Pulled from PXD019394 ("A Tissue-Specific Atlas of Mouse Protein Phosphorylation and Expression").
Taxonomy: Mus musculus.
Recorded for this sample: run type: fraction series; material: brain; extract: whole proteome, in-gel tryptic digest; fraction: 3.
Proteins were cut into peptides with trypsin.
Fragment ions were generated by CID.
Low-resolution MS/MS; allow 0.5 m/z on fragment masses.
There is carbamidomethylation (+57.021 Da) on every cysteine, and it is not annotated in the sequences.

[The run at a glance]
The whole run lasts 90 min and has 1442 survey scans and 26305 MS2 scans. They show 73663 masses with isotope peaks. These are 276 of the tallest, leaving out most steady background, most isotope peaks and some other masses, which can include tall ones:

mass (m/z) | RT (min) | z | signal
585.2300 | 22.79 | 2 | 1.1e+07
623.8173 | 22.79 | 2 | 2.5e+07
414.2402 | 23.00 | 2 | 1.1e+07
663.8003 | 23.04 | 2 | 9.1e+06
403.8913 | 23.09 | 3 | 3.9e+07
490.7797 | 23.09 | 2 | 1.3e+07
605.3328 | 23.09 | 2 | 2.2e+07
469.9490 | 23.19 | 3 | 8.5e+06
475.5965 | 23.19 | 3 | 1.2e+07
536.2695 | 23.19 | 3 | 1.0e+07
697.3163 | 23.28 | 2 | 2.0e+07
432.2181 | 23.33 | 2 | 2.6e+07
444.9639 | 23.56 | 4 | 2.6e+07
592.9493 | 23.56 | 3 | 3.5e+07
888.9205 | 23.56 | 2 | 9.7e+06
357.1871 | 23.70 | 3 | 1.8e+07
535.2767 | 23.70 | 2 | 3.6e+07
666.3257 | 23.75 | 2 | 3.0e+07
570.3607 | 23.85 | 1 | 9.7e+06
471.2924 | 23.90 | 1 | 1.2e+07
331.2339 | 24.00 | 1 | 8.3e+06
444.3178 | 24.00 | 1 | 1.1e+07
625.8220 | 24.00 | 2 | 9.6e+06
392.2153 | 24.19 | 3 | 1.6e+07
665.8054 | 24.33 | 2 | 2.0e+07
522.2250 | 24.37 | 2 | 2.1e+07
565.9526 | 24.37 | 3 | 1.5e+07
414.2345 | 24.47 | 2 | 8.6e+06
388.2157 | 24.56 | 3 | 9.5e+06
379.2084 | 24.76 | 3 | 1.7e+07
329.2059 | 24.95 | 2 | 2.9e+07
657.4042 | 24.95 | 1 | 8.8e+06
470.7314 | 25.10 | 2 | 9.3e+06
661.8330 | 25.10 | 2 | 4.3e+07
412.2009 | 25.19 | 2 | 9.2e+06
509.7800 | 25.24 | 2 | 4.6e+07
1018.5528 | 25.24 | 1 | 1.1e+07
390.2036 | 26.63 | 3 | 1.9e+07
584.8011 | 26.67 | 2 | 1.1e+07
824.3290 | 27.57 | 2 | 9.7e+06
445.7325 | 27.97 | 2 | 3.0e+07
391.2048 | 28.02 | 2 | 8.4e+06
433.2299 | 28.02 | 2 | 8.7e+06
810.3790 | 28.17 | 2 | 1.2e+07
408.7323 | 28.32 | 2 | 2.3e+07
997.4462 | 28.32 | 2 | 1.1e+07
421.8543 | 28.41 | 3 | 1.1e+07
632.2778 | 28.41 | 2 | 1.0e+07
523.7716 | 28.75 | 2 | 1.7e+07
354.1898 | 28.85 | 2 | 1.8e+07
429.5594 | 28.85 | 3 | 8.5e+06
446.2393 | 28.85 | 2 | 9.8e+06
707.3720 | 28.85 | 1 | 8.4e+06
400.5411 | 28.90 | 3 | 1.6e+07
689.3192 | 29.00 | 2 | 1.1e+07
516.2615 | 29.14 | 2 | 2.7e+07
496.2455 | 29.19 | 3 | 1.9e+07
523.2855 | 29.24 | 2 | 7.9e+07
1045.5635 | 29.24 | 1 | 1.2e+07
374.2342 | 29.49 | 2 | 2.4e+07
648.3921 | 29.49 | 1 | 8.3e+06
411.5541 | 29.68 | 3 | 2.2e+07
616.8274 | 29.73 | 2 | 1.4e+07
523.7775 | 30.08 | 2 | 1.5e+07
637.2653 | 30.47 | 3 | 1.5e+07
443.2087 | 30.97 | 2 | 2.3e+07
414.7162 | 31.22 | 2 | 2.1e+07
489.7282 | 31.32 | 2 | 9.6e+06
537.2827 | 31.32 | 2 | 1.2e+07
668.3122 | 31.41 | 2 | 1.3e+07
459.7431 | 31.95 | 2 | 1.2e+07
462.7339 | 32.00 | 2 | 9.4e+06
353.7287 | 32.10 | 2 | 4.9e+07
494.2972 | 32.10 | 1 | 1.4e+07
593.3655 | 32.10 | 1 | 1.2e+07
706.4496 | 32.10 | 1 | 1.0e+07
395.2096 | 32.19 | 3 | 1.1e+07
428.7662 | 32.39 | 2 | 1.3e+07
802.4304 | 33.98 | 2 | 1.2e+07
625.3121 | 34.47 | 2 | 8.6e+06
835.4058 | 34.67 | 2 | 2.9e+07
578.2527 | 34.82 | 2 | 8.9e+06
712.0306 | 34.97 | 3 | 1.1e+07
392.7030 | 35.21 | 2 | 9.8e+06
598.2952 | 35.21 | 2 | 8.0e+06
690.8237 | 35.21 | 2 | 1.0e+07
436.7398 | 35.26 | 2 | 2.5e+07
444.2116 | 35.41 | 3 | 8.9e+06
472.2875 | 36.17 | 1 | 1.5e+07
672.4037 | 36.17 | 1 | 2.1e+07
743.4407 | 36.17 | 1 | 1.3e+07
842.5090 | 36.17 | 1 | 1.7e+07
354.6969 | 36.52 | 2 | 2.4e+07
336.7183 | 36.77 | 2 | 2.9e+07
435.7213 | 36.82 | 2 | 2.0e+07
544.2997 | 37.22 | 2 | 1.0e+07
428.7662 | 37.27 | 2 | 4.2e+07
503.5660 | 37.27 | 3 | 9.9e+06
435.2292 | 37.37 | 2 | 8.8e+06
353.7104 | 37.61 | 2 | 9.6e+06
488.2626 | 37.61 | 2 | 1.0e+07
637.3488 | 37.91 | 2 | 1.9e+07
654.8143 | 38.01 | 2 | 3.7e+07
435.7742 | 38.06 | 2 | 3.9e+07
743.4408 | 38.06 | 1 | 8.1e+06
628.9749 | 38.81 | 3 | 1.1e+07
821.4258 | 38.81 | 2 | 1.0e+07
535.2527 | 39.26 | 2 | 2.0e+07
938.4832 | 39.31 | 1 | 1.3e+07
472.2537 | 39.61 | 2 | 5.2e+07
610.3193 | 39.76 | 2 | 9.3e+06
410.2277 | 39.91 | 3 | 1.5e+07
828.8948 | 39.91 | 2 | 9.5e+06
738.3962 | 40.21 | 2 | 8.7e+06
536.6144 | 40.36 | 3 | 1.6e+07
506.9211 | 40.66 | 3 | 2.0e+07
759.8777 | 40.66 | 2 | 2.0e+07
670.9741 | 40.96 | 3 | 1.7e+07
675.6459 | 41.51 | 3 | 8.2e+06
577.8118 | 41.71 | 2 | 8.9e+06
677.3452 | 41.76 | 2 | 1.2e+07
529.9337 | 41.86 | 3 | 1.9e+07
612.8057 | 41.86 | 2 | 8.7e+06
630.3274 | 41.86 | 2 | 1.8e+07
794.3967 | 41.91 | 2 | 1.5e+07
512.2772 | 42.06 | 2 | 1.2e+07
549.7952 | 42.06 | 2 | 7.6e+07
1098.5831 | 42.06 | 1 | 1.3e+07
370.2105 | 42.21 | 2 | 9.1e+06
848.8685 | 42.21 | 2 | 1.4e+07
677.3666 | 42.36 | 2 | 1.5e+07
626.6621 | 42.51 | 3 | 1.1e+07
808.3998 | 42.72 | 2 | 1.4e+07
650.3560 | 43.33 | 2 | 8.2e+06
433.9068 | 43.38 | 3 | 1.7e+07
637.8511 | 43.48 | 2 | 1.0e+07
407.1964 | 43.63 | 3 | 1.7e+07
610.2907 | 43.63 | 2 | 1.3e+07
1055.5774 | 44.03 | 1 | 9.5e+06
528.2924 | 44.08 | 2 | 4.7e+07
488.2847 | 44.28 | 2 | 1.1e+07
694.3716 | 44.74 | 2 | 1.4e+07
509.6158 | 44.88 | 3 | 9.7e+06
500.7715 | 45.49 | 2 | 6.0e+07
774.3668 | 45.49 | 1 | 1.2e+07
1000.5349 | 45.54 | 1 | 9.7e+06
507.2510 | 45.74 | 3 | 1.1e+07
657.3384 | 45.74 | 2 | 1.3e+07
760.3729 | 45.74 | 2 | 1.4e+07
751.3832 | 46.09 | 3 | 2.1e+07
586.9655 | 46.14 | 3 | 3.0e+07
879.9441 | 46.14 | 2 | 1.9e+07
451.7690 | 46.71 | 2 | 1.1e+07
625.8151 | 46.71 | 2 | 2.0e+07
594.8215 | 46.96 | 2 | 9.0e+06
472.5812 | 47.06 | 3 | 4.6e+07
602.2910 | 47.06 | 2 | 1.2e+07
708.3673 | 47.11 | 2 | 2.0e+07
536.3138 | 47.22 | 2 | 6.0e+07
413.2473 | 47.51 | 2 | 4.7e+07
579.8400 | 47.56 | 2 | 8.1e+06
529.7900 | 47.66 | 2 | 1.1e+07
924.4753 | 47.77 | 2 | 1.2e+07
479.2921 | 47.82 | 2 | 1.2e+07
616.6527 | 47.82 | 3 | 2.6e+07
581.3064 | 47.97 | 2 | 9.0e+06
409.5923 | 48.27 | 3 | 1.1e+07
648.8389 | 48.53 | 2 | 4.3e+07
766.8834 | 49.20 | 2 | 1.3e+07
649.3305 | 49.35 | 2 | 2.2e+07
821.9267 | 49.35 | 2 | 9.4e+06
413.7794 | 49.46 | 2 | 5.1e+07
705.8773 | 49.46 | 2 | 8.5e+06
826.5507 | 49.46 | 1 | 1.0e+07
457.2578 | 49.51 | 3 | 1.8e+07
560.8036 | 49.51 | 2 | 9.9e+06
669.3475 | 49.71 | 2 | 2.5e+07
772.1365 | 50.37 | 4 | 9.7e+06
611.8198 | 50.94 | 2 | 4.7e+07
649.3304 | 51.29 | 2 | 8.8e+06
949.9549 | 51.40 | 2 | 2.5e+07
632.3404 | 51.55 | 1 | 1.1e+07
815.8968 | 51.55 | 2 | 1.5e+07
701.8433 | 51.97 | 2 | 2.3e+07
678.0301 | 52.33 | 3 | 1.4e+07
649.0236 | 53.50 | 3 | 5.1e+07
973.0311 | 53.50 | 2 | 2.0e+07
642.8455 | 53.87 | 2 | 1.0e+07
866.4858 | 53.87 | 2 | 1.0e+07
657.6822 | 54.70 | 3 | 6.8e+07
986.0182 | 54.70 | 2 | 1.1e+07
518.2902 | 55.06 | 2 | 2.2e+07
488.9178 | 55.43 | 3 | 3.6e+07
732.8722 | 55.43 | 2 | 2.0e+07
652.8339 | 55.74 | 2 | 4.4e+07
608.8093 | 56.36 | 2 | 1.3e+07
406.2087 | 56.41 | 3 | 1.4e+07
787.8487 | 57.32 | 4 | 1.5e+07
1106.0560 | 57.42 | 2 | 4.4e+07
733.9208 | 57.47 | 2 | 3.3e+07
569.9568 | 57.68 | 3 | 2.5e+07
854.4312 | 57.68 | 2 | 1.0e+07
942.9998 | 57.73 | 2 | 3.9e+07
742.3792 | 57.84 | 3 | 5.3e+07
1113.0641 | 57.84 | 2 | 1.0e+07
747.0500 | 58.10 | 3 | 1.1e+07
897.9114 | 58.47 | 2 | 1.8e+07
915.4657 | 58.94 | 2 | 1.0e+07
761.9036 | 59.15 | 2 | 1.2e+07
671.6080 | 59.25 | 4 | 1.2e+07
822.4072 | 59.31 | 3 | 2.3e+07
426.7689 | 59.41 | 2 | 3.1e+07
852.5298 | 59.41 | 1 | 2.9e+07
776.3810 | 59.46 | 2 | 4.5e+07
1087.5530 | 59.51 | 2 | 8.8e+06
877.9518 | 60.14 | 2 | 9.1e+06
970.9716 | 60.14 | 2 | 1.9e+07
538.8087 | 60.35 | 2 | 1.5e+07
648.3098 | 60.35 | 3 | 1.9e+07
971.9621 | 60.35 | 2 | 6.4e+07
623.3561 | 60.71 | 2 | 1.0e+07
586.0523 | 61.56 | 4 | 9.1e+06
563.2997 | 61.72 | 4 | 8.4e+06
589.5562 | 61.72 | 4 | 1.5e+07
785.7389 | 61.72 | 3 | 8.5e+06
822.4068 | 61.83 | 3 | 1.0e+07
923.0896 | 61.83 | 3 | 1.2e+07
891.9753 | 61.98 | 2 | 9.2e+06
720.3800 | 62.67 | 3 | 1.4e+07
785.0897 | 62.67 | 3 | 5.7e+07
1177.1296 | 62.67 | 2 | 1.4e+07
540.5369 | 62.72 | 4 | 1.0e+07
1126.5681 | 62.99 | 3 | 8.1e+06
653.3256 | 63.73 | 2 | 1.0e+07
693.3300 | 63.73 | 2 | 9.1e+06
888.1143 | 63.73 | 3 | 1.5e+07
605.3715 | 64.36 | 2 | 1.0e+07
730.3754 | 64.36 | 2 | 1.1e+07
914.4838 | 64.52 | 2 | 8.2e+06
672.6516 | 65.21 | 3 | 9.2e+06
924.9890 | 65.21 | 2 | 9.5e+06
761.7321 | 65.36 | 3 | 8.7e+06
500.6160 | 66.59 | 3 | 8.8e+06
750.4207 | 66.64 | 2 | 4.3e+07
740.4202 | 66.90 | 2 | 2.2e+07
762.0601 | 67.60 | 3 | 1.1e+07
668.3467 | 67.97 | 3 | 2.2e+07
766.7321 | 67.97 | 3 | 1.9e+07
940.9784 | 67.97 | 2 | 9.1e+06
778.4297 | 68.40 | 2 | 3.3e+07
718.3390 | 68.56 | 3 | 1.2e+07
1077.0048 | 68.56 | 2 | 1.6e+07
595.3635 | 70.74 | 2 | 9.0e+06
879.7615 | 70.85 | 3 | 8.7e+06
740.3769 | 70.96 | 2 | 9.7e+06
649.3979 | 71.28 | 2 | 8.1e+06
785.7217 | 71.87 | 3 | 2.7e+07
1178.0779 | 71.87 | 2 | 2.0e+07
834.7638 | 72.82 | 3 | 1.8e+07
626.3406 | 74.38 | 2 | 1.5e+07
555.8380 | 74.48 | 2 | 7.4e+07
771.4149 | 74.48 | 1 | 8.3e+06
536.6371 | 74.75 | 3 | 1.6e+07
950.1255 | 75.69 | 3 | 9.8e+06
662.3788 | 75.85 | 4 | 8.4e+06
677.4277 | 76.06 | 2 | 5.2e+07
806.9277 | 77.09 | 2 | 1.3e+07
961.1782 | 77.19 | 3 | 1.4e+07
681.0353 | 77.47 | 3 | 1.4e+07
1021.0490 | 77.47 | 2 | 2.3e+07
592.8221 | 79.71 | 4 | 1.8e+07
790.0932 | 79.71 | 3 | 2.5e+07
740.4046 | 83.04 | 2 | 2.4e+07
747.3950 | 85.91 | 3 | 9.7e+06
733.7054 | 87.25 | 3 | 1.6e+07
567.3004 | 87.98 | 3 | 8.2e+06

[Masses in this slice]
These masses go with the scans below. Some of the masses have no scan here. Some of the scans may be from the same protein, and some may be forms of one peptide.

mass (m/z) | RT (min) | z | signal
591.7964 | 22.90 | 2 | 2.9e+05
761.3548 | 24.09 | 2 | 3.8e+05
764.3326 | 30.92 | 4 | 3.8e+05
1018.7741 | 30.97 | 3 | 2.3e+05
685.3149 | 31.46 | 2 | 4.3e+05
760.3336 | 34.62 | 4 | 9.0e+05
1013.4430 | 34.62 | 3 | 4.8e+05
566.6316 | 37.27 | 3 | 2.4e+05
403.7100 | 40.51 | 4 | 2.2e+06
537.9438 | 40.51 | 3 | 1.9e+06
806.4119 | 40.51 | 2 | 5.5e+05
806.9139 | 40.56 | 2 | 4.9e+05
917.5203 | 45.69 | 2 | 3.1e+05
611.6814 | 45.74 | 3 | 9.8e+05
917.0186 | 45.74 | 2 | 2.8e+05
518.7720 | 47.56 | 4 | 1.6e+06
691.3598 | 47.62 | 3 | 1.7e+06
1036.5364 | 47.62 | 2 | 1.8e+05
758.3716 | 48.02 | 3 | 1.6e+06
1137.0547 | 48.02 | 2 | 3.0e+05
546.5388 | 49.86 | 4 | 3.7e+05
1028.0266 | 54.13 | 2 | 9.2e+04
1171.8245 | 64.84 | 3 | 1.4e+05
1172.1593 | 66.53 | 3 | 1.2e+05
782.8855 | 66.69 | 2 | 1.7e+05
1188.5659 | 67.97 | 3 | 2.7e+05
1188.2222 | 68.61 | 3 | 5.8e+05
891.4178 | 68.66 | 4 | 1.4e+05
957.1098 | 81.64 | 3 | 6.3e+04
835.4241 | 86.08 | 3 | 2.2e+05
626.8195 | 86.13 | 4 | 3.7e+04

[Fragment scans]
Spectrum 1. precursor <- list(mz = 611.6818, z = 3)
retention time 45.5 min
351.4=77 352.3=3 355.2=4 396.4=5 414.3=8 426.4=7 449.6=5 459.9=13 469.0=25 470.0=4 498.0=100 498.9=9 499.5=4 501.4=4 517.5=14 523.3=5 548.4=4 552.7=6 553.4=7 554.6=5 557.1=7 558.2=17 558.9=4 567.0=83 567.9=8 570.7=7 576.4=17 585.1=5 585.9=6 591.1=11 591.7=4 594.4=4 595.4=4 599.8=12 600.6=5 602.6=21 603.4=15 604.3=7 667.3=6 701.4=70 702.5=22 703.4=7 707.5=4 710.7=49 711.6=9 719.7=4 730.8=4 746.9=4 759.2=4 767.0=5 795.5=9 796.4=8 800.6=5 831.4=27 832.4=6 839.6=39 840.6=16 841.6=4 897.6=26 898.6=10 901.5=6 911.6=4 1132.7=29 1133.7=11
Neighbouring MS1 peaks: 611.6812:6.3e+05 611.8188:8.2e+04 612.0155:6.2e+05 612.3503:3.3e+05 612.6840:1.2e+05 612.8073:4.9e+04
Proposed sequence: ATAGISKPLPPVPPSICK
ID confidence: 99%
Fragment annotation: y6^2 351.4, b5-H2O 396.4, b5 414.3, b10-H2O^2 459.9, b10^2 469.0, y9^2 498.0, b6 501.4, b11^2 517.5, b12-H2O^2 558.2, b12^2 567.0, y6 701.4, y6+i 702.5, b15^2 707.5, y13^2 710.7, y14^2 767.0, y15^2 795.5, y7 800.6, y16^2 831.4, b9 839.6, b9+i 840.6, y8 897.6, y8+i 898.6, b12 1132.7, b12+i 1133.7

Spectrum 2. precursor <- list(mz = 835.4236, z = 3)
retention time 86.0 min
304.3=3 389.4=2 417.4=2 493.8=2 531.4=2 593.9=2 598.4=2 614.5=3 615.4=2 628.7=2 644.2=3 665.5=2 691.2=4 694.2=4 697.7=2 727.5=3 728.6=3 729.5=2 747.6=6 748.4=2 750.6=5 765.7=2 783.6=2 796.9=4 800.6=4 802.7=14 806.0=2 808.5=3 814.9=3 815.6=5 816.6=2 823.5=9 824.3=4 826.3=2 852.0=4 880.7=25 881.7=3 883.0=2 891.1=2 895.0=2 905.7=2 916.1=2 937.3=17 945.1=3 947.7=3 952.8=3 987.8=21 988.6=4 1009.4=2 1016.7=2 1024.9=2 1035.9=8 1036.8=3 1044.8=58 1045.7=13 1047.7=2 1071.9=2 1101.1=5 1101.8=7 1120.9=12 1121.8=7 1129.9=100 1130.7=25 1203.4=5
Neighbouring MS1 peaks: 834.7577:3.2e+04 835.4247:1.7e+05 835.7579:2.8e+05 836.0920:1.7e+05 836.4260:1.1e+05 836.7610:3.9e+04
Proposed sequence: VFGLNTLMEIVTEAGPGSGEGNRR
ID confidence: 99%
Fragment annotation: b3 304.3, b5 531.4, y23^3 802.7, y16^2 814.9, y17^2 880.7, y18^2 or b19^2 937.3, y19^2 987.8, y20-H2O^2 or y20-NH3^2 1035.9, y20^2 1044.8, y21^2 1101.1, y22-H2O^2 or y22-NH3^2 1120.9, y22^2 1129.9, y23^2 1203.4

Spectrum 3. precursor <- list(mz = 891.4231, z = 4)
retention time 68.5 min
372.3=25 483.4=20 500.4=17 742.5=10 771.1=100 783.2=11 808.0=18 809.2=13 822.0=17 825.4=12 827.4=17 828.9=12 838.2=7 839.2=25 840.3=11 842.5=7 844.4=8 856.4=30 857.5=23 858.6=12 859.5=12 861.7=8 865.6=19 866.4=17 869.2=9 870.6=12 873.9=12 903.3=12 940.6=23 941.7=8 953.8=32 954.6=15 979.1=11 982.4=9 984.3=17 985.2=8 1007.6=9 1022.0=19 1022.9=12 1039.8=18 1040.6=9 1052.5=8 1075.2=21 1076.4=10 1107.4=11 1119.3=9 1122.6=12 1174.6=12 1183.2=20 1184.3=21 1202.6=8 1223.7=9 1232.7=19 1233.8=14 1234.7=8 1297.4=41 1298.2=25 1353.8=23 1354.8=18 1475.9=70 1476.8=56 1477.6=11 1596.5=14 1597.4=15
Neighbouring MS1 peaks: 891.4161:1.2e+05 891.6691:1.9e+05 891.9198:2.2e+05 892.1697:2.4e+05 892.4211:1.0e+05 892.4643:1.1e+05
Proposed sequence: CDIN(deam)GDTPNVDPLTHAALGDASEVEIDELQPQK
ID confidence: 65%
Could also be: CDINGDTPN(deam)VDPLTHAALGDASEVEIDELQPQK (15%)
Fragment annotation for the first candidate: y3 372.3, y4 500.4, y6 742.5, b8-H2O 856.4, b16^2 861.7, b18^2 953.8, b19^2 982.4, b20^2 1039.8, b21^2 1075.2, b23^2 1183.2, b11 1202.6, b24-H2O^2 1223.7, b24^2 1232.7, b25^2 1297.4, b26^2 1353.8, b28^2 1475.9, b30^2 1596.5

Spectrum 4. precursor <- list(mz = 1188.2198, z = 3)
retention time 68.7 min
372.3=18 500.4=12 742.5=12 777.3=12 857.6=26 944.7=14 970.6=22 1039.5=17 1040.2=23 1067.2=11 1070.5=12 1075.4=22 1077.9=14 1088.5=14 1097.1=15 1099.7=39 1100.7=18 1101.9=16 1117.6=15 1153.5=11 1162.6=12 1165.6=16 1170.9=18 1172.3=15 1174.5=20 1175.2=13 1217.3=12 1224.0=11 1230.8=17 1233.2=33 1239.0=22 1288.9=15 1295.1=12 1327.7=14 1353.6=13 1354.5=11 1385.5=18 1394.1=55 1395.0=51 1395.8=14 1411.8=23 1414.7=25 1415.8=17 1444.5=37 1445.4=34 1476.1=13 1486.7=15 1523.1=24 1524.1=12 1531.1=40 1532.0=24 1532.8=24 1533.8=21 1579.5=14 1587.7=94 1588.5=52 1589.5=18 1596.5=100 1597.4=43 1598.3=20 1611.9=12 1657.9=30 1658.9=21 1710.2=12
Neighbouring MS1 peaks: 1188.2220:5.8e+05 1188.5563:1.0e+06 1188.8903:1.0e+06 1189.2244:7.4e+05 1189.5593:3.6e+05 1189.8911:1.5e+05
Proposed sequence: CDIN(deam)GDTPNVDPLTHAALGDASEVEIDELQPQK
ID confidence: 45%
Could also be: CDINGDTPN(deam)VDPLTHAALGDASEVEIDELQPQK (5%)
Fragment annotation for the first candidate: y3 372.3, y4 500.4, y6 742.5, b7 777.3, y7 857.6, b18-H2O^2 944.7, y8 970.6, b20^2 1039.5, y20-H2O^2 1067.2, b10-NH3 1070.5, y9 1099.7, y9+i 1100.7, y22-H2O^2 1172.3, y23^2 1239.0, y11 1327.7, b26^2 1353.6, y26^2 1394.1, y12 1414.7, y12+i 1415.8, y27^2 1444.5, b28^2 1476.1, y30^2 1587.7, b30^2 1596.5, y15 1657.9, y15+i 1658.9

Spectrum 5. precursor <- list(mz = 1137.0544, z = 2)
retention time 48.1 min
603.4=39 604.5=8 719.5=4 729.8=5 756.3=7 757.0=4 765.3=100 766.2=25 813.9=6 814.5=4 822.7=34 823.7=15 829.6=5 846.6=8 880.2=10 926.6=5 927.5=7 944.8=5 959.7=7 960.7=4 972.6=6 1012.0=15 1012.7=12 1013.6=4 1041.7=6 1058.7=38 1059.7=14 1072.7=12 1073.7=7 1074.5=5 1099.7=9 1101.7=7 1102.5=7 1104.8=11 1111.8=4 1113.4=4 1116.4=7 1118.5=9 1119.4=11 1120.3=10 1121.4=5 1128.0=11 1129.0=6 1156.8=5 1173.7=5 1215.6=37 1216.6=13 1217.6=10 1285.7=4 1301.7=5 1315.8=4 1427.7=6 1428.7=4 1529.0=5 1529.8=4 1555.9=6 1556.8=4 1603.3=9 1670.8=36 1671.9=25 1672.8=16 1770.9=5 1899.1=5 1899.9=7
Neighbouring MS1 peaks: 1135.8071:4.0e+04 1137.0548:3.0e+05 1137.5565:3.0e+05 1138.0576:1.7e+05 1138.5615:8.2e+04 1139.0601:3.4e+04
Proposed sequence: AVQSEDDARQDVIQDVEISR
ID confidence: 99%
Fragment annotation: y5 603.4, y5+i 604.5, y13^2 765.3, y14^2 822.7, y7 846.6, y15^2 880.2, b9 972.6, y9-NH3 1041.7, y9 1058.7, y9+i 1059.7, y19^2 1101.7, parent-H2O^2 1128.0, y10 1173.7, b11 1215.6, b11+i 1216.6, y11 1301.7, b13 1427.7, b13+i 1428.7, y13 1529.0, y13+i 1529.8, b14 1555.9, b14+i 1556.8, b15 1670.8, b15+i 1671.9

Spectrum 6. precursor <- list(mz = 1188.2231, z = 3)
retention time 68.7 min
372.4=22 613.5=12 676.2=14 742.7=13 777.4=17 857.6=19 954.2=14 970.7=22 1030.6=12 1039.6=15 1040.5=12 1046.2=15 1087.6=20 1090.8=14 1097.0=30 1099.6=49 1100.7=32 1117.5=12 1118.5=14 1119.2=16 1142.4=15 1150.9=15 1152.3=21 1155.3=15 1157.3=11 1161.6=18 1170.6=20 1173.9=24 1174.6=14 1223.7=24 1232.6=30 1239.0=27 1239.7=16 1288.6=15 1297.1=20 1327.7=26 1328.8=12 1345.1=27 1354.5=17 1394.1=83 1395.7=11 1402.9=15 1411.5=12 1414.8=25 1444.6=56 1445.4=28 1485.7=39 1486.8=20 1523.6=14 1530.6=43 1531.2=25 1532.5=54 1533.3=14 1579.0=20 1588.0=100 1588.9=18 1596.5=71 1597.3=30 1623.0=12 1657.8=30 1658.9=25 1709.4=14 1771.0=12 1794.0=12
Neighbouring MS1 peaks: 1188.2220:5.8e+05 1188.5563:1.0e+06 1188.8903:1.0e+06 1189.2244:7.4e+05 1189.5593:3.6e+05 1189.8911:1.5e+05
Proposed sequence: CDIN(deam)GDTPNVDPLTHAALGDASEVEIDELQPQK
ID confidence: 70%
Could also be: CDINGDTPN(deam)VDPLTHAALGDASEVEIDELQPQK (5%)
Fragment annotation for the first candidate: y3 372.4, y5 613.5, b6 676.2, b7 777.4, y7 857.6, y8 970.7, b20-H2O^2 1030.6, b20^2 1039.6, b10 1087.6, y31^3 1097.0, y9 1099.6, y9+i 1100.7, b22^2 1118.5, b24-H2O^2 1223.7, b24^2 1232.6, y23^2 1239.0, b25^2 1297.1, y11 1327.7, y11+i 1328.8, y26^2 1394.1, b13-NH3 1395.7, b27^2 1411.5, y12 1414.8, y27^2 1444.6, y13 1485.7, y13+i 1486.8, y29^2 1530.6, b29^2 1532.5, y30^2 1588.0, b30^2 1596.5, y15 1657.8, y15+i 1658.9, y16 1771.0

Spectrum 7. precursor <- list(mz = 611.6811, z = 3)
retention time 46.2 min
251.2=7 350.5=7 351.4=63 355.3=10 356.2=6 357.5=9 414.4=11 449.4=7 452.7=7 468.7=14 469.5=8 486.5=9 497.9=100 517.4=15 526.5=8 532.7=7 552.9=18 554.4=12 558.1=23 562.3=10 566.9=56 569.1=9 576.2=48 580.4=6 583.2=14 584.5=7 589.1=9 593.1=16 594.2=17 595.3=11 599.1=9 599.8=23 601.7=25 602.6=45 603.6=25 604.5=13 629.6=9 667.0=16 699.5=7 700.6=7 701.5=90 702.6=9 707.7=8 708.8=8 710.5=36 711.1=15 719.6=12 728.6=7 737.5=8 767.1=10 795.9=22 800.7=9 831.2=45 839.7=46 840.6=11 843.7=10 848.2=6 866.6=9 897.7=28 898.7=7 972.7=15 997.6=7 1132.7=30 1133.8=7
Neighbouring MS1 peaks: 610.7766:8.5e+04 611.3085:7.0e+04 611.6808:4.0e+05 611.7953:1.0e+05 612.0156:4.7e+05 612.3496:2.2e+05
Same precursor as scan 1. Shared peaks include that scan's y6^2, y7, y8, y9^2, y13^2, y14^2, y15^2 and y16^2.
Proposed sequence: ATAGISKPLPPVPPSICK
ID confidence: 99%
Fragment annotation: y6^2 351.4, b5 414.4, y8^2 449.4, y9^2 497.9, b11^2 517.4, y10^2 554.4, b12-H2O^2 558.1, b12^2 566.9, b7 629.6, y12^2 667.0, y6 701.5, y6+i 702.6, b15^2 707.7, y13^2 710.5, y14^2 767.1, y15^2 795.9, y7 800.7, y16^2 831.2, b9 839.7, b9+i 840.6, y8 897.7, y8+i 898.7, b12 1132.7, b12+i 1133.8

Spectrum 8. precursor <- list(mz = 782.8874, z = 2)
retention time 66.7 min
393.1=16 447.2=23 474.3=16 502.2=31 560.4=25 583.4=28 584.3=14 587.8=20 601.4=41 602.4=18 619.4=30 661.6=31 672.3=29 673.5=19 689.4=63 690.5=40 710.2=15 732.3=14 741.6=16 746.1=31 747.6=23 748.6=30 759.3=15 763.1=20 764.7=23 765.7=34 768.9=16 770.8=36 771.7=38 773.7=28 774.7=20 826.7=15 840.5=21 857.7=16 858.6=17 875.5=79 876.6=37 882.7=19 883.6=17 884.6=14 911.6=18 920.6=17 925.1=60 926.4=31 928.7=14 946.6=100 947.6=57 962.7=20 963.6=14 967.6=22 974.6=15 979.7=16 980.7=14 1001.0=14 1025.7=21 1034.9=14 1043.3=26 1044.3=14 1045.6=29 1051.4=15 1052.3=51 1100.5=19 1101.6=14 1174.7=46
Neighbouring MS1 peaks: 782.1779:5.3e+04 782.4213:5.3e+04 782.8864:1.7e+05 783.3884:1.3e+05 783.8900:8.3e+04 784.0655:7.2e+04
Proposed sequence: EENFVASVELWNK
ID confidence: 99%
Fragment annotation: y3 447.2, b4-H2O 502.2, y4 560.4, b5-H2O 601.4, b5 619.4, b6-H2O 672.3, y5 689.4, b7-H2O 759.3, y7 875.5, y7+i 876.6, y8 946.6, y8+i 947.6, y9 1045.6, b10-H2O 1100.5

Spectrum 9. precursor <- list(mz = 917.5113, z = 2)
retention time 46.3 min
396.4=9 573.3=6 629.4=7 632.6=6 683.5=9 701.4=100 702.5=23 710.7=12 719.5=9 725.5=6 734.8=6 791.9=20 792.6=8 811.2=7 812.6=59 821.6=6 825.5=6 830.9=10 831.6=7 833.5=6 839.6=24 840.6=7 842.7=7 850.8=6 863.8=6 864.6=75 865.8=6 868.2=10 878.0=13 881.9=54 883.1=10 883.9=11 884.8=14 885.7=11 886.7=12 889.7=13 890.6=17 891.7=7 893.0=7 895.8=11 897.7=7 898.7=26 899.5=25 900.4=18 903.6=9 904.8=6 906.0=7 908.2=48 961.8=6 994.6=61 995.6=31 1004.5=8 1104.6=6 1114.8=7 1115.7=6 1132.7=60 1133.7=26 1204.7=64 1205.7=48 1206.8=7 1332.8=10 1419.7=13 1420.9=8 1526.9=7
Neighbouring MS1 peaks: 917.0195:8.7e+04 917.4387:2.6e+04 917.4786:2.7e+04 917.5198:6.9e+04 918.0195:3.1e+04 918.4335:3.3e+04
Proposed sequence: ATAGISKPLPPVPPSICK picked at isotope +1
ID confidence: 90%
Fragment annotation: b7 629.4, y6-H2O 683.5, y6 701.4, y6+i 702.5, y13^2 710.7, b9-H2O 821.6, y16^2 830.9, b9 839.6, b9+i 840.6, y17^2 881.9, parent-H2O^2 908.2, y9 994.6, y9+i 995.6, a12 1104.6, b12-H2O 1114.8, b12 1132.7, b12+i 1133.7, y11 1204.7, y11+i 1205.7, y12 1332.8, y13 1419.7, b16 1526.9

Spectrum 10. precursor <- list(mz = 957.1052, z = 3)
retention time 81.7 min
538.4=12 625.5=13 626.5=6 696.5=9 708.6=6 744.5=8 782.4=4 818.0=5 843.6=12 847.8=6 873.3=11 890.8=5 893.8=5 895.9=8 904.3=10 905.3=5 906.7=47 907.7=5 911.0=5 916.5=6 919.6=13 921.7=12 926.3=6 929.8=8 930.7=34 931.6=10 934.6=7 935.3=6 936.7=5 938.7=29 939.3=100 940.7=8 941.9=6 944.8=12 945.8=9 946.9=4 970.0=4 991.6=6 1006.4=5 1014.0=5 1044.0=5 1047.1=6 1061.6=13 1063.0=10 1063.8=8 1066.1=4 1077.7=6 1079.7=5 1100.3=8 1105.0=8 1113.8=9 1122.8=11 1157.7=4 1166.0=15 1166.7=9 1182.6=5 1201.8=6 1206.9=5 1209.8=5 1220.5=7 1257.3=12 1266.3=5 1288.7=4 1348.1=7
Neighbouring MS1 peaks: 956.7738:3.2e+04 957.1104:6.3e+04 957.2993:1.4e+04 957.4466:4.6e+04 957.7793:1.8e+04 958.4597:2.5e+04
Proposed sequence: ASSPNSTVSNNSTEGFGGIMSFASSLYR picked at isotope +1
ID confidence: 75%
Could also be: ASSPNSTVSNN(deam)STEGFGGIMSFASSLYR (5%)
Fragment annotation for the first candidate: y4 538.4, y5 625.5, y5+i 626.5, y6 696.5, b8 744.5, y7 843.6, y8 930.7, y8+i 931.6, y9 1061.6, y20^2 1063.0, b23-H2O^2 1113.8, b23^2 1122.8, b24^2 1166.0, y23^2 1206.9, b25^2 1209.8, b26-H2O^2 1257.3, b26^2 1266.3, y12 1288.7

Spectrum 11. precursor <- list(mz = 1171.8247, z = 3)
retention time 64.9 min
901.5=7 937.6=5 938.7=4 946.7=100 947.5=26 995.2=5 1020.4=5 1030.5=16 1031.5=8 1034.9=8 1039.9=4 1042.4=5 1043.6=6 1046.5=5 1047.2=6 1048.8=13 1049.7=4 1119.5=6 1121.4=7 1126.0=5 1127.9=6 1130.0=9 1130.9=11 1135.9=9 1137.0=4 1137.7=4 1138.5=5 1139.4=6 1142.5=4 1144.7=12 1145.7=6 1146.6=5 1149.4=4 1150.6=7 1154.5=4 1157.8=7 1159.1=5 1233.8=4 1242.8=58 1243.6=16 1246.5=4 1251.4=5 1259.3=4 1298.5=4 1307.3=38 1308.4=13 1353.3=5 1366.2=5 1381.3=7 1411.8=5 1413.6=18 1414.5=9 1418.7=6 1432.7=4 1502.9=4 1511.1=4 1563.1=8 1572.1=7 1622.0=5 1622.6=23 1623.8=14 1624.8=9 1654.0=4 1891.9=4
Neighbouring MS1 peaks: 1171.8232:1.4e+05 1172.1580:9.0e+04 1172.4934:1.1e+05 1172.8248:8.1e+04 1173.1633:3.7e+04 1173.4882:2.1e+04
Proposed sequence: TYDNPYFEPQYGFPPEEDEEEQGESYTPR
ID confidence: 90%
Fragment annotation: b7 901.5, y16^2 946.7, b8 1030.5, b8+i 1031.5, y18^2 1048.8, y19^2 1130.0, y21^2 1242.8, y22^2 1307.3, b22^2 1353.3, b11 1418.7, b13 1622.6, y16 1891.9

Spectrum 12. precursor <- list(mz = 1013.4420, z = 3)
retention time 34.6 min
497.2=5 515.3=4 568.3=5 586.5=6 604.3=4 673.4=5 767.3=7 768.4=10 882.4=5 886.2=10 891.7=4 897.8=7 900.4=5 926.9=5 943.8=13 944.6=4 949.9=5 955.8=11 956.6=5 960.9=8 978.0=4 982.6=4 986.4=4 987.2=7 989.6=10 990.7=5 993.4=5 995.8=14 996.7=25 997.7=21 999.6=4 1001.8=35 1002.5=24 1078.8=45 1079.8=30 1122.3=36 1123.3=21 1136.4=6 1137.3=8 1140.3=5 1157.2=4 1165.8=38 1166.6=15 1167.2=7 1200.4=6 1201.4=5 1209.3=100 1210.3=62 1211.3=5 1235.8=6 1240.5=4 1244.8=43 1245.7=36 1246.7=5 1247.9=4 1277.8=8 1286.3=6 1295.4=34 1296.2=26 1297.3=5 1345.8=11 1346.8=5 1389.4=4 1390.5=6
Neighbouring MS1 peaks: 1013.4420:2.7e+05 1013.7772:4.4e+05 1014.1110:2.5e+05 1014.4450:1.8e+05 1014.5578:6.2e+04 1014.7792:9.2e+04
Proposed sequence: SSSSTTASSSPSTVVHSAHSEAADSTEMGDK
ID confidence: 90%
Fragment annotation: b7-H2O 604.3, y7 767.3, y15^2 768.4, y8 882.4, y17^2 886.2, b20^2 943.8, y29^3 955.8, y19^2 986.4, y21^2 or b23^2 1078.8, y22^2 1122.3, y23^2 1165.8, y24^2 1209.3, y12 1240.5, y25^2 1244.8, y26^2 or b27^2 1295.4, y27^2 1345.8

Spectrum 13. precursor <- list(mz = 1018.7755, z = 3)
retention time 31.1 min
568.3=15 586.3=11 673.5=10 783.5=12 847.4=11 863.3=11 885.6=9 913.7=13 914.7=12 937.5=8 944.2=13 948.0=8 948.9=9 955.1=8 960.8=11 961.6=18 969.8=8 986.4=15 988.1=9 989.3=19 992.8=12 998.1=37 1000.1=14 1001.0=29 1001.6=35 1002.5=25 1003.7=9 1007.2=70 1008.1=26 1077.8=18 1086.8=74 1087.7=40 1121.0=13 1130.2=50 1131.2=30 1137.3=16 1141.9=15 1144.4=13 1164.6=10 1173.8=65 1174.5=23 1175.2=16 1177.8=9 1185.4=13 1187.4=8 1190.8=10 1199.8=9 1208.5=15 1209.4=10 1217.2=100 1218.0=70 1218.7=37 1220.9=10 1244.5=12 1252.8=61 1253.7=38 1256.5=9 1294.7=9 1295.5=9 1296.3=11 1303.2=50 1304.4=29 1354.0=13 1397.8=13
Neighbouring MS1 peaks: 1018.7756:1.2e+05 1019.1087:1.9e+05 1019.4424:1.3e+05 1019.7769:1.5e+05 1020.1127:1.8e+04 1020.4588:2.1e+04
Relative to scan 12, this peptide measures about 16.00 Da heavier. Moved by the same mass, divided by the ion's charge: scan 12's y7 to 783.5, y12 to 1256.5, y22^2 to 1130.2, y23^2 to 1173.8, y24^2 to 1217.2.
Proposed sequence: SSSSTTASSSPSTVVHSAHSEAADSTEM(ox)GDK
ID confidence: 90%
Fragment annotation: y7 783.5, y18^2 944.2, y21^2 1086.8, y22^2 1130.2, y23^2 1173.8, y24^2 1217.2, y25^2 1252.8, y12 1256.5, y26^2 1303.2

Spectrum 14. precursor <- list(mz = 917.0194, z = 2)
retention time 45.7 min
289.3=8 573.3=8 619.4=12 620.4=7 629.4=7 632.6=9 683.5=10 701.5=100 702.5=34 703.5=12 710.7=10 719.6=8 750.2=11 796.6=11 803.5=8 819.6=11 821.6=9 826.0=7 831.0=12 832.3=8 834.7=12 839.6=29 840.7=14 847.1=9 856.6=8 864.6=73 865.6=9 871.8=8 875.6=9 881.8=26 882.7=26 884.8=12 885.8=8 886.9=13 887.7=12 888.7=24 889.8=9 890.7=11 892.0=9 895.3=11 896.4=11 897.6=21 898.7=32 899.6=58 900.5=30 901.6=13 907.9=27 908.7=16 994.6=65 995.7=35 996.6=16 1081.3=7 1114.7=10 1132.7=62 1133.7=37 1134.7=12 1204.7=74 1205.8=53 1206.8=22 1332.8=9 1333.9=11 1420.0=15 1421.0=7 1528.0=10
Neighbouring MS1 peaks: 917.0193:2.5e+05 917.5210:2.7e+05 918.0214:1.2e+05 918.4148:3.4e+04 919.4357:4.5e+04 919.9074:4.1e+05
Same neutral mass as scan 1, at another charge and at about the same time. The peaks in common include that scan's b9, b12, y6, y8, y13^2 and y16^2.
Proposed sequence: ATAGISKPLPPVPPSICK
ID confidence: 90%
Fragment annotation: y2-H2O 289.3, b7 629.4, y6-H2O 683.5, y6 701.5, y6+i 702.5, y13^2 710.7, b9-H2O 821.6, y16^2 831.0, b9 839.6, b9+i 840.7, y17^2 881.8, y8 897.6, parent-H2O^2 907.9, y9 994.6, y9+i 995.7, b12-H2O 1114.7, b12 1132.7, b12+i 1133.7, y11 1204.7, y11+i 1205.8, y12 1332.8, y13 1420.0, y13+i 1421.0

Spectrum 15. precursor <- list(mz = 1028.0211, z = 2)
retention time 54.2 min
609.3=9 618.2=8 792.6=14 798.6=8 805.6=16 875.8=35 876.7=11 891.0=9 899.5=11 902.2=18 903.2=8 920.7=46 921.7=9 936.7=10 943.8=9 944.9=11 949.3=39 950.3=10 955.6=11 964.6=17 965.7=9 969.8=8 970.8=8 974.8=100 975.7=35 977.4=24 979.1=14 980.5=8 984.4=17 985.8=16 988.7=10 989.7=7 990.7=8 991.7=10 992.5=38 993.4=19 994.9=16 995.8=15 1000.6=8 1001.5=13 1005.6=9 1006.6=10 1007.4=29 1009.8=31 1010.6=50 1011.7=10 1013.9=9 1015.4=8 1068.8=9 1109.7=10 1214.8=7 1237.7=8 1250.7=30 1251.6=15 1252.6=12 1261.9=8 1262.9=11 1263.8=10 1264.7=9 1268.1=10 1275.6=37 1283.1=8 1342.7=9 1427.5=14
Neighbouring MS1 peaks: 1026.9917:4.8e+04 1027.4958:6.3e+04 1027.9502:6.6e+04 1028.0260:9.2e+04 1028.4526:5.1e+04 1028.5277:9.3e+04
Proposed sequence: (pyro)-QRPEGIKPVFDLGETEEK
ID confidence: 60%
Fragment annotation: b7 792.6, y7 805.6, y8 920.7, y8+i 921.7, b9-H2O 970.8, b9 988.7, b9+i 989.7, b11 1250.7, b11+i 1251.6

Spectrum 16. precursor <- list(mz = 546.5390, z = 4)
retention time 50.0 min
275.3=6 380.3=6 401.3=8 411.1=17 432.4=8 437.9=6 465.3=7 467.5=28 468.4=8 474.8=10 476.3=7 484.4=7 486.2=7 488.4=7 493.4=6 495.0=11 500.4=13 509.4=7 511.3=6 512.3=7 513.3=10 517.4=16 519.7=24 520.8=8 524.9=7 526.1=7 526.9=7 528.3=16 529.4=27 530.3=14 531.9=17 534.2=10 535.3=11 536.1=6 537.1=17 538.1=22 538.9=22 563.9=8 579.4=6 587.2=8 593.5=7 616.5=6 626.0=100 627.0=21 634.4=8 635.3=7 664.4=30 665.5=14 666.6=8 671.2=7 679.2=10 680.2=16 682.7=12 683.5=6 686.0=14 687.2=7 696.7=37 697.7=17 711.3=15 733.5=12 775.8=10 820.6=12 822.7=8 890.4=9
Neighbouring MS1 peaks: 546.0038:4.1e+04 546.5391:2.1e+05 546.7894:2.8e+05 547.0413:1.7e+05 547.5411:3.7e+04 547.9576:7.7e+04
Proposed sequence: (pyro)-QRPEGIKPVFDLGETEEKK
ID confidence: 99%
Fragment annotation: y2 275.3, y11^3 432.4, y8^2 467.5, b9^2 495.0, y9^2 524.9, b5-NH3 534.2, b11^2 626.0, y5 634.4, b6 664.4, b6+i 665.5, b12^2 682.7, y12^2 696.7, b13^2 711.3, b14^2 775.8, y7 820.6, b16^2 890.4

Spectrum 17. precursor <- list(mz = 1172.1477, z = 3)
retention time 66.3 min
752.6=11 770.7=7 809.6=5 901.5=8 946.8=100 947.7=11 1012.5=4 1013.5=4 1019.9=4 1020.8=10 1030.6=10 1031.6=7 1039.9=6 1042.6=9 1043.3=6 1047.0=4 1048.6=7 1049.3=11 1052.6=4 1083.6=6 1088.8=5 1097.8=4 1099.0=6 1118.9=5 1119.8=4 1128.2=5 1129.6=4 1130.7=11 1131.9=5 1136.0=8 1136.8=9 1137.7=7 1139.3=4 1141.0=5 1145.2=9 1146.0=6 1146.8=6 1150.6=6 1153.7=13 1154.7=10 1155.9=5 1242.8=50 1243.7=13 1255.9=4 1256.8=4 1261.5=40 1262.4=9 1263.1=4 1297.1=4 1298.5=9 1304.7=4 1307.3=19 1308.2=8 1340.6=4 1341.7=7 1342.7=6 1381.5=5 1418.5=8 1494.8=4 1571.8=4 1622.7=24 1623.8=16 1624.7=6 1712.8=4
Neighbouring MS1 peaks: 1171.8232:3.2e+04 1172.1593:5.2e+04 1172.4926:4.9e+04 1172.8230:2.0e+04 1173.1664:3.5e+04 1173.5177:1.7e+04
Proposed sequence: TYDNPYFEPQYGFPPEEDEEEQ(deam)GESYTPR
ID confidence: 45%
Could also be: TYDNPYFEPQYGFPPEEDEEEQGESYTPR picked at isotope +1 (30%); TYDNPYFEPQ(deam)YGFPPEEDEEEQGESYTPR (5%)
Fragment annotation for the first candidate: y6 752.6, y7 809.6, b7 901.5, y16^2 946.8, b8-H2O 1012.5, b8-NH3 1013.5, y17^2 1020.8, b8 1030.6, b8+i 1031.6, y18^2 1049.3, y19^2 1130.7, y21^2 1242.8, b10 1255.9, b10+i 1256.8, b26^2 1571.8, b13 1622.7, b13+i 1623.8

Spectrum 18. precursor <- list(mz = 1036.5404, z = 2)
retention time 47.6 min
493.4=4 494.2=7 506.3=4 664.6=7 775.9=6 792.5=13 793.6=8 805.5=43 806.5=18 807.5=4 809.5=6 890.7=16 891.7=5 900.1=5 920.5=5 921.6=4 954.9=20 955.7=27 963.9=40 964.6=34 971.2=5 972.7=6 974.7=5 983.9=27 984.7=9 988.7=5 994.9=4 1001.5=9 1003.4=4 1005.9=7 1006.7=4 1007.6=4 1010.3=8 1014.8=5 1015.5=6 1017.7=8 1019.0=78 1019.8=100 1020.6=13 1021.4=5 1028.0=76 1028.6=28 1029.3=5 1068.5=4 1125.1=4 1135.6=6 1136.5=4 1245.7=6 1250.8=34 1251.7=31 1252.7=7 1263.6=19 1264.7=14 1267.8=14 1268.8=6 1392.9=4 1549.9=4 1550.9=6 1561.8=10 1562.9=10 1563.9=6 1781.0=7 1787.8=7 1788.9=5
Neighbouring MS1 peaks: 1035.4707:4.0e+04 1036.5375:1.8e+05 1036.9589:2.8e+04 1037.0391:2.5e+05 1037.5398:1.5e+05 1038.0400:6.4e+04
Proposed sequence: QRPEGIKPVFDLGETEEK
ID confidence: 99%
Fragment annotation: b4-H2O 493.4, b4-NH3 494.2, y4 506.3, b7-NH3 792.5, b7-NH3+i 793.6, y7 805.5, y7+i 806.5, b7 809.5, y8 920.5, b17^2 or y17-H2O^2 963.9, y17^2 972.7, b9-NH3 988.7, parent-H2O^2 1028.0, b10-NH3 1135.6, b10-NH3+i 1136.5, y11-H2O 1245.7, b11-NH3 1250.8, b11-NH3+i 1251.7, y11 1263.6, y11+i 1264.7, b11 1267.8, b11+i 1268.8, b14-NH3 1549.9, y14 1561.8, y14+i 1562.9, y16 1787.8, y16+i 1788.9

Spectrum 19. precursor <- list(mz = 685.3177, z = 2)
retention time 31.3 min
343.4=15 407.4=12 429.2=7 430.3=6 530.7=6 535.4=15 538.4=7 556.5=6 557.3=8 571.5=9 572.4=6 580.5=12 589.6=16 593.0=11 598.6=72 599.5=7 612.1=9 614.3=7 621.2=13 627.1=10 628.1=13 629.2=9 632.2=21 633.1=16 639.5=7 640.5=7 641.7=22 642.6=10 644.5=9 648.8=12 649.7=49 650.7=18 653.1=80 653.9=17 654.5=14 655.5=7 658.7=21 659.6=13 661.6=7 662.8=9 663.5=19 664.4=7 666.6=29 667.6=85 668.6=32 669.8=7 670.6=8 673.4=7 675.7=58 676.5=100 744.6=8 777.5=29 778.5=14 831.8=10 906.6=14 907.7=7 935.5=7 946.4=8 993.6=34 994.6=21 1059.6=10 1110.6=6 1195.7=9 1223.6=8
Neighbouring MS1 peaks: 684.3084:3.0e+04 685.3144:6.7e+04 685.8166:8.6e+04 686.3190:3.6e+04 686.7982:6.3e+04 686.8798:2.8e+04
Proposed sequence: SSN(deam)SSENQQFLK
ID confidence: 85%
Could also be: SSNSSEN(deam)QQFLK (5%)
Fragment annotation for the first candidate: y3 407.4, y4 535.4, y10^2 598.6, y5 663.5, y5+i 664.4, parent-H2O^2 676.5, y6 777.5, y6+i 778.5, y7 906.6, y7+i 907.7, a9 935.5, b9-NH3 946.4, y8 993.6, y8+i 994.6, b10 1110.6, y10 1195.7, b11 1223.6

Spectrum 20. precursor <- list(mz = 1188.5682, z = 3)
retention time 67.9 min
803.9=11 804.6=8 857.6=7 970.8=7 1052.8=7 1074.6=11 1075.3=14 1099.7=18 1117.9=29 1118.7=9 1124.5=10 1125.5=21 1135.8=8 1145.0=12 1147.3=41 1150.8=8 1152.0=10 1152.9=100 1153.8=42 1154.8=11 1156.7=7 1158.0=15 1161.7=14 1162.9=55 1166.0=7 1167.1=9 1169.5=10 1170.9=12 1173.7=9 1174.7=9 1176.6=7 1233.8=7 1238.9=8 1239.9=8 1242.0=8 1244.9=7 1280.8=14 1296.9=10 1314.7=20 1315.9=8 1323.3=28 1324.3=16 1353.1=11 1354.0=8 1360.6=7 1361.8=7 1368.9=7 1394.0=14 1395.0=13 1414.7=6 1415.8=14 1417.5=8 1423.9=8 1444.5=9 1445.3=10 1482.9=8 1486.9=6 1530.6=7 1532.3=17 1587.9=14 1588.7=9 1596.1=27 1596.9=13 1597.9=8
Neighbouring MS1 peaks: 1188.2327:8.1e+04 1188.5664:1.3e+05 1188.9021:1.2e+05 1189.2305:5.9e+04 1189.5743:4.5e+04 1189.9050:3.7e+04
Proposed sequence: CDIN(deam)GDTPNVDPLTHAALGDASEVEIDELQPQK picked at isotope +1
ID confidence: 25%
Could also be: CDINGDTPNVDPLTHAALGDASEVEIDELQPQK picked at isotope +2 (15%); CDINGDTPN(deam)VDPLTHAALGDASEVEIDELQPQK picked at isotope +1 (10%)
Fragment annotation for the first candidate: y7 857.6, b21^2 1075.3, y9 1099.7, y23^2 1238.9, b25^2 1296.9, y26^2 1394.0, y12 1414.7, y27^2 1444.5, y29^2 1530.6, b29^2 1532.3

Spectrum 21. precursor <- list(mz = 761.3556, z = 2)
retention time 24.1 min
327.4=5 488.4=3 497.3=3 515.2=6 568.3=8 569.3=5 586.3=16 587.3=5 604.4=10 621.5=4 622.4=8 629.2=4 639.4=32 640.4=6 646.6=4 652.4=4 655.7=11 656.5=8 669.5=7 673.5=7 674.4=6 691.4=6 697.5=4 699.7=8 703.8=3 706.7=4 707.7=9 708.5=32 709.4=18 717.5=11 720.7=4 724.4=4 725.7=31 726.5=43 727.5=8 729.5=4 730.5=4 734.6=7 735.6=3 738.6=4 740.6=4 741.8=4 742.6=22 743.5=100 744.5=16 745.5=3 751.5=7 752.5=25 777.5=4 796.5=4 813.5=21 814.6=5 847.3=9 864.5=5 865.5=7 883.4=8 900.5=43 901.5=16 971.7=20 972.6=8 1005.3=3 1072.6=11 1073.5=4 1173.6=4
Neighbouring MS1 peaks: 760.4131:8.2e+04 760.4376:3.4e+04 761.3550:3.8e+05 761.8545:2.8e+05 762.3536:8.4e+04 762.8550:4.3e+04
Proposed sequence: SSSSTTASSSPSTVVH
ID confidence: 99%
Fragment annotation: b7-H2O 604.4, b7 622.4, y6 639.4, y6+i 640.4, b8-H2O 691.4, y7 726.5, y7+i 727.5, parent-H2O^2 752.5, y8 813.5, y8+i 814.6, b10-H2O 865.5, b10 883.4, y9 900.5, y9+i 901.5, y10 971.7, y10+i 972.6, y11 1072.6, y11+i 1073.5, y12 1173.6

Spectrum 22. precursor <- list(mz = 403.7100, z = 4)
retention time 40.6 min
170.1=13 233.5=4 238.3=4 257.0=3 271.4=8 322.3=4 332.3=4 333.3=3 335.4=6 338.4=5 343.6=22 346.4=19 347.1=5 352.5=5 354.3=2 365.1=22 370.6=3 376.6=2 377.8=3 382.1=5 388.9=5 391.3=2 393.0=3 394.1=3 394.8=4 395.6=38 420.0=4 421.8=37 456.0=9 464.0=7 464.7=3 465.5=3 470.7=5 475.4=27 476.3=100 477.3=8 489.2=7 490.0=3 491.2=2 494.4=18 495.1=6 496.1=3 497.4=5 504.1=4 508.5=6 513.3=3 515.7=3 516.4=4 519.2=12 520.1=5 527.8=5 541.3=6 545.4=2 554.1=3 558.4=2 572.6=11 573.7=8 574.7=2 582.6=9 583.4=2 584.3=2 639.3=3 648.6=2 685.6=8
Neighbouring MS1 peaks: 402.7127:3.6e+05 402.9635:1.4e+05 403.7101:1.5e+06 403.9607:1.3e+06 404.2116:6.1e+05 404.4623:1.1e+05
Proposed sequence: WYAHQLQPIHYR
ID confidence: 99%
Fragment annotation: y2 338.4, y5^2 343.6, y10^3 421.8, y3 475.4, y11^3 476.3, b4 558.4, y5 685.6

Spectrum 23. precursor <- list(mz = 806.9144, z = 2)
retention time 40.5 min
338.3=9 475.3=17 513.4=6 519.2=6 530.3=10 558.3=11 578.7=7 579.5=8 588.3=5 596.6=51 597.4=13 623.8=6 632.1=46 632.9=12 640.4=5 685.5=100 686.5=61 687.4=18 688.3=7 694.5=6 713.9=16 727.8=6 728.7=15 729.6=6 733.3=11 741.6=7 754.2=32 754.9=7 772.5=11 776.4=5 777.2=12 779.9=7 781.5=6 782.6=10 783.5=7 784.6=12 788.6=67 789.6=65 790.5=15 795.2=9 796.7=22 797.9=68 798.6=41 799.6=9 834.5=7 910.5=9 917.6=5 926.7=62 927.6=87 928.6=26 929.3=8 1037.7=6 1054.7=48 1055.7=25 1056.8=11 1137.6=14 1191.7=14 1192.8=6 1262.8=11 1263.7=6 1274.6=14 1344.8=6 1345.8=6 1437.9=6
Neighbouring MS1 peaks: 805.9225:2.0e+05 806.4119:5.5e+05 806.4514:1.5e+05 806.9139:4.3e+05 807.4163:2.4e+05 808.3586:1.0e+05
Proposed sequence: WYAHQLQPIHYR picked at isotope +1
ID confidence: 99%
Fragment annotation: y2 338.3, y3 475.3, a4 530.3, b4 558.3, y4 588.3, y9^2 596.6, y10^2 632.1, y5 685.5, b6-H2O 781.5, b6-NH3 782.6, parent-H2O^2 797.9, b7-NH3 910.5, y7 926.7, b7 927.6, b7+i 928.6, y8-NH3 1037.7, y8 1054.7, y8+i 1055.7, b9 1137.6, y9 1191.7, y9+i 1192.8, y10 1262.8, y10+i 1263.7, b10 1274.6, b11 1437.9

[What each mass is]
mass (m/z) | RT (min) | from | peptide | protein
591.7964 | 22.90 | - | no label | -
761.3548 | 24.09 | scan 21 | SSSSTTASSSPSTVVH | Madd
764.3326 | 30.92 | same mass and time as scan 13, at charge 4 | SSSSTTASSSPSTVVHSAHSEAADSTEM(ox)GDK | Madd
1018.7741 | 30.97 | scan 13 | SSSSTTASSSPSTVVHSAHSEAADSTEM(ox)GDK | Madd
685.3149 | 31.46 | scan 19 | SSN(deam)SSENQQFLK (site uncertain) | Madd
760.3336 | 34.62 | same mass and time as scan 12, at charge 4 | SSSSTTASSSPSTVVHSAHSEAADSTEMGDK | Madd
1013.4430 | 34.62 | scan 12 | SSSSTTASSSPSTVVHSAHSEAADSTEMGDK | Madd
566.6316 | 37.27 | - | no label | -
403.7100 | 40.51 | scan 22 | WYAHQLQPIHYR | Madd
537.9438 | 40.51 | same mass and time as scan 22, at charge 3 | WYAHQLQPIHYR | Madd
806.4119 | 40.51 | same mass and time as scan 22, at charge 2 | WYAHQLQPIHYR | Madd
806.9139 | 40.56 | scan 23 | WYAHQLQPIHYR picked at isotope +1 | Madd
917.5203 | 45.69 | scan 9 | ATAGISKPLPPVPPSICK picked at isotope +1 | Madd
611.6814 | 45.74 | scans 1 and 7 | ATAGISKPLPPVPPSICK | Madd
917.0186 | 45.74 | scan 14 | ATAGISKPLPPVPPSICK | Madd
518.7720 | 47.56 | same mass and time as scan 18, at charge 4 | QRPEGIKPVFDLGETEEK | Madd
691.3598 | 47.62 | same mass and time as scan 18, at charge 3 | QRPEGIKPVFDLGETEEK | Madd
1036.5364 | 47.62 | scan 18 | QRPEGIKPVFDLGETEEK | Madd
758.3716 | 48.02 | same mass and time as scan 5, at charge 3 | AVQSEDDARQDVIQDVEISR | Madd
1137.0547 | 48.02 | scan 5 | AVQSEDDARQDVIQDVEISR | Madd
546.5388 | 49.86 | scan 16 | (pyro)-QRPEGIKPVFDLGETEEKK | Madd
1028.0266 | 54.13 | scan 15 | (pyro)-QRPEGIKPVFDLGETEEK (uncertain) | Madd, if the peptide is right
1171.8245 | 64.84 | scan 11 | TYDNPYFEPQYGFPPEEDEEEQGESYTPR | Madd
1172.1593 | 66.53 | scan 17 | TYDNPYFEPQYGFPPEEDEEEQ(deam)GESYTPR (only a guess) | Madd, if the peptide is right
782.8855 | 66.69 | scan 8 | EENFVASVELWNK | Madd
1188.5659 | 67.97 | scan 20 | CDIN(deam)GDTPNVDPLTHAALGDASEVEIDELQPQK picked at isotope +1 (only a guess) | Madd, if the peptide is right
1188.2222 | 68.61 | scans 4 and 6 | CDIN(deam)GDTPNVDPLTHAALGDASEVEIDELQPQK (uncertain) | Madd, if the peptide is right
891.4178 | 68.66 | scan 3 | CDIN(deam)GDTPNVDPLTHAALGDASEVEIDELQPQK (uncertain) | Madd, if the peptide is right
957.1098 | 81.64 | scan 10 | ASSPNSTVSNNSTEGFGGIMSFASSLYR picked at isotope +1 (uncertain) | Madd
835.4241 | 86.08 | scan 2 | VFGLNTLMEIVTEAGPGSGEGNRR | Madd
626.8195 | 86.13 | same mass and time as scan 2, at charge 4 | VFGLNTLMEIVTEAGPGSGEGNRR | Madd

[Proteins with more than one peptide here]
- Scans 1, 2, 5, 7, 8, 9, 10, 11, 12, 13, 14, 16, 18, 19, 21, 22 and 23: 12 peptides of MAP kinase-activating death domain protein (Madd, Q80U28). These scans cover residues 581-592, 699-747, 766-794, 827-854, 884-907, 934-945, 985-1004, 1112-1124 and 1137-1155 of its 1577 residues. Scans 3, 4, 6, 15, 17 and 20 may belong here too.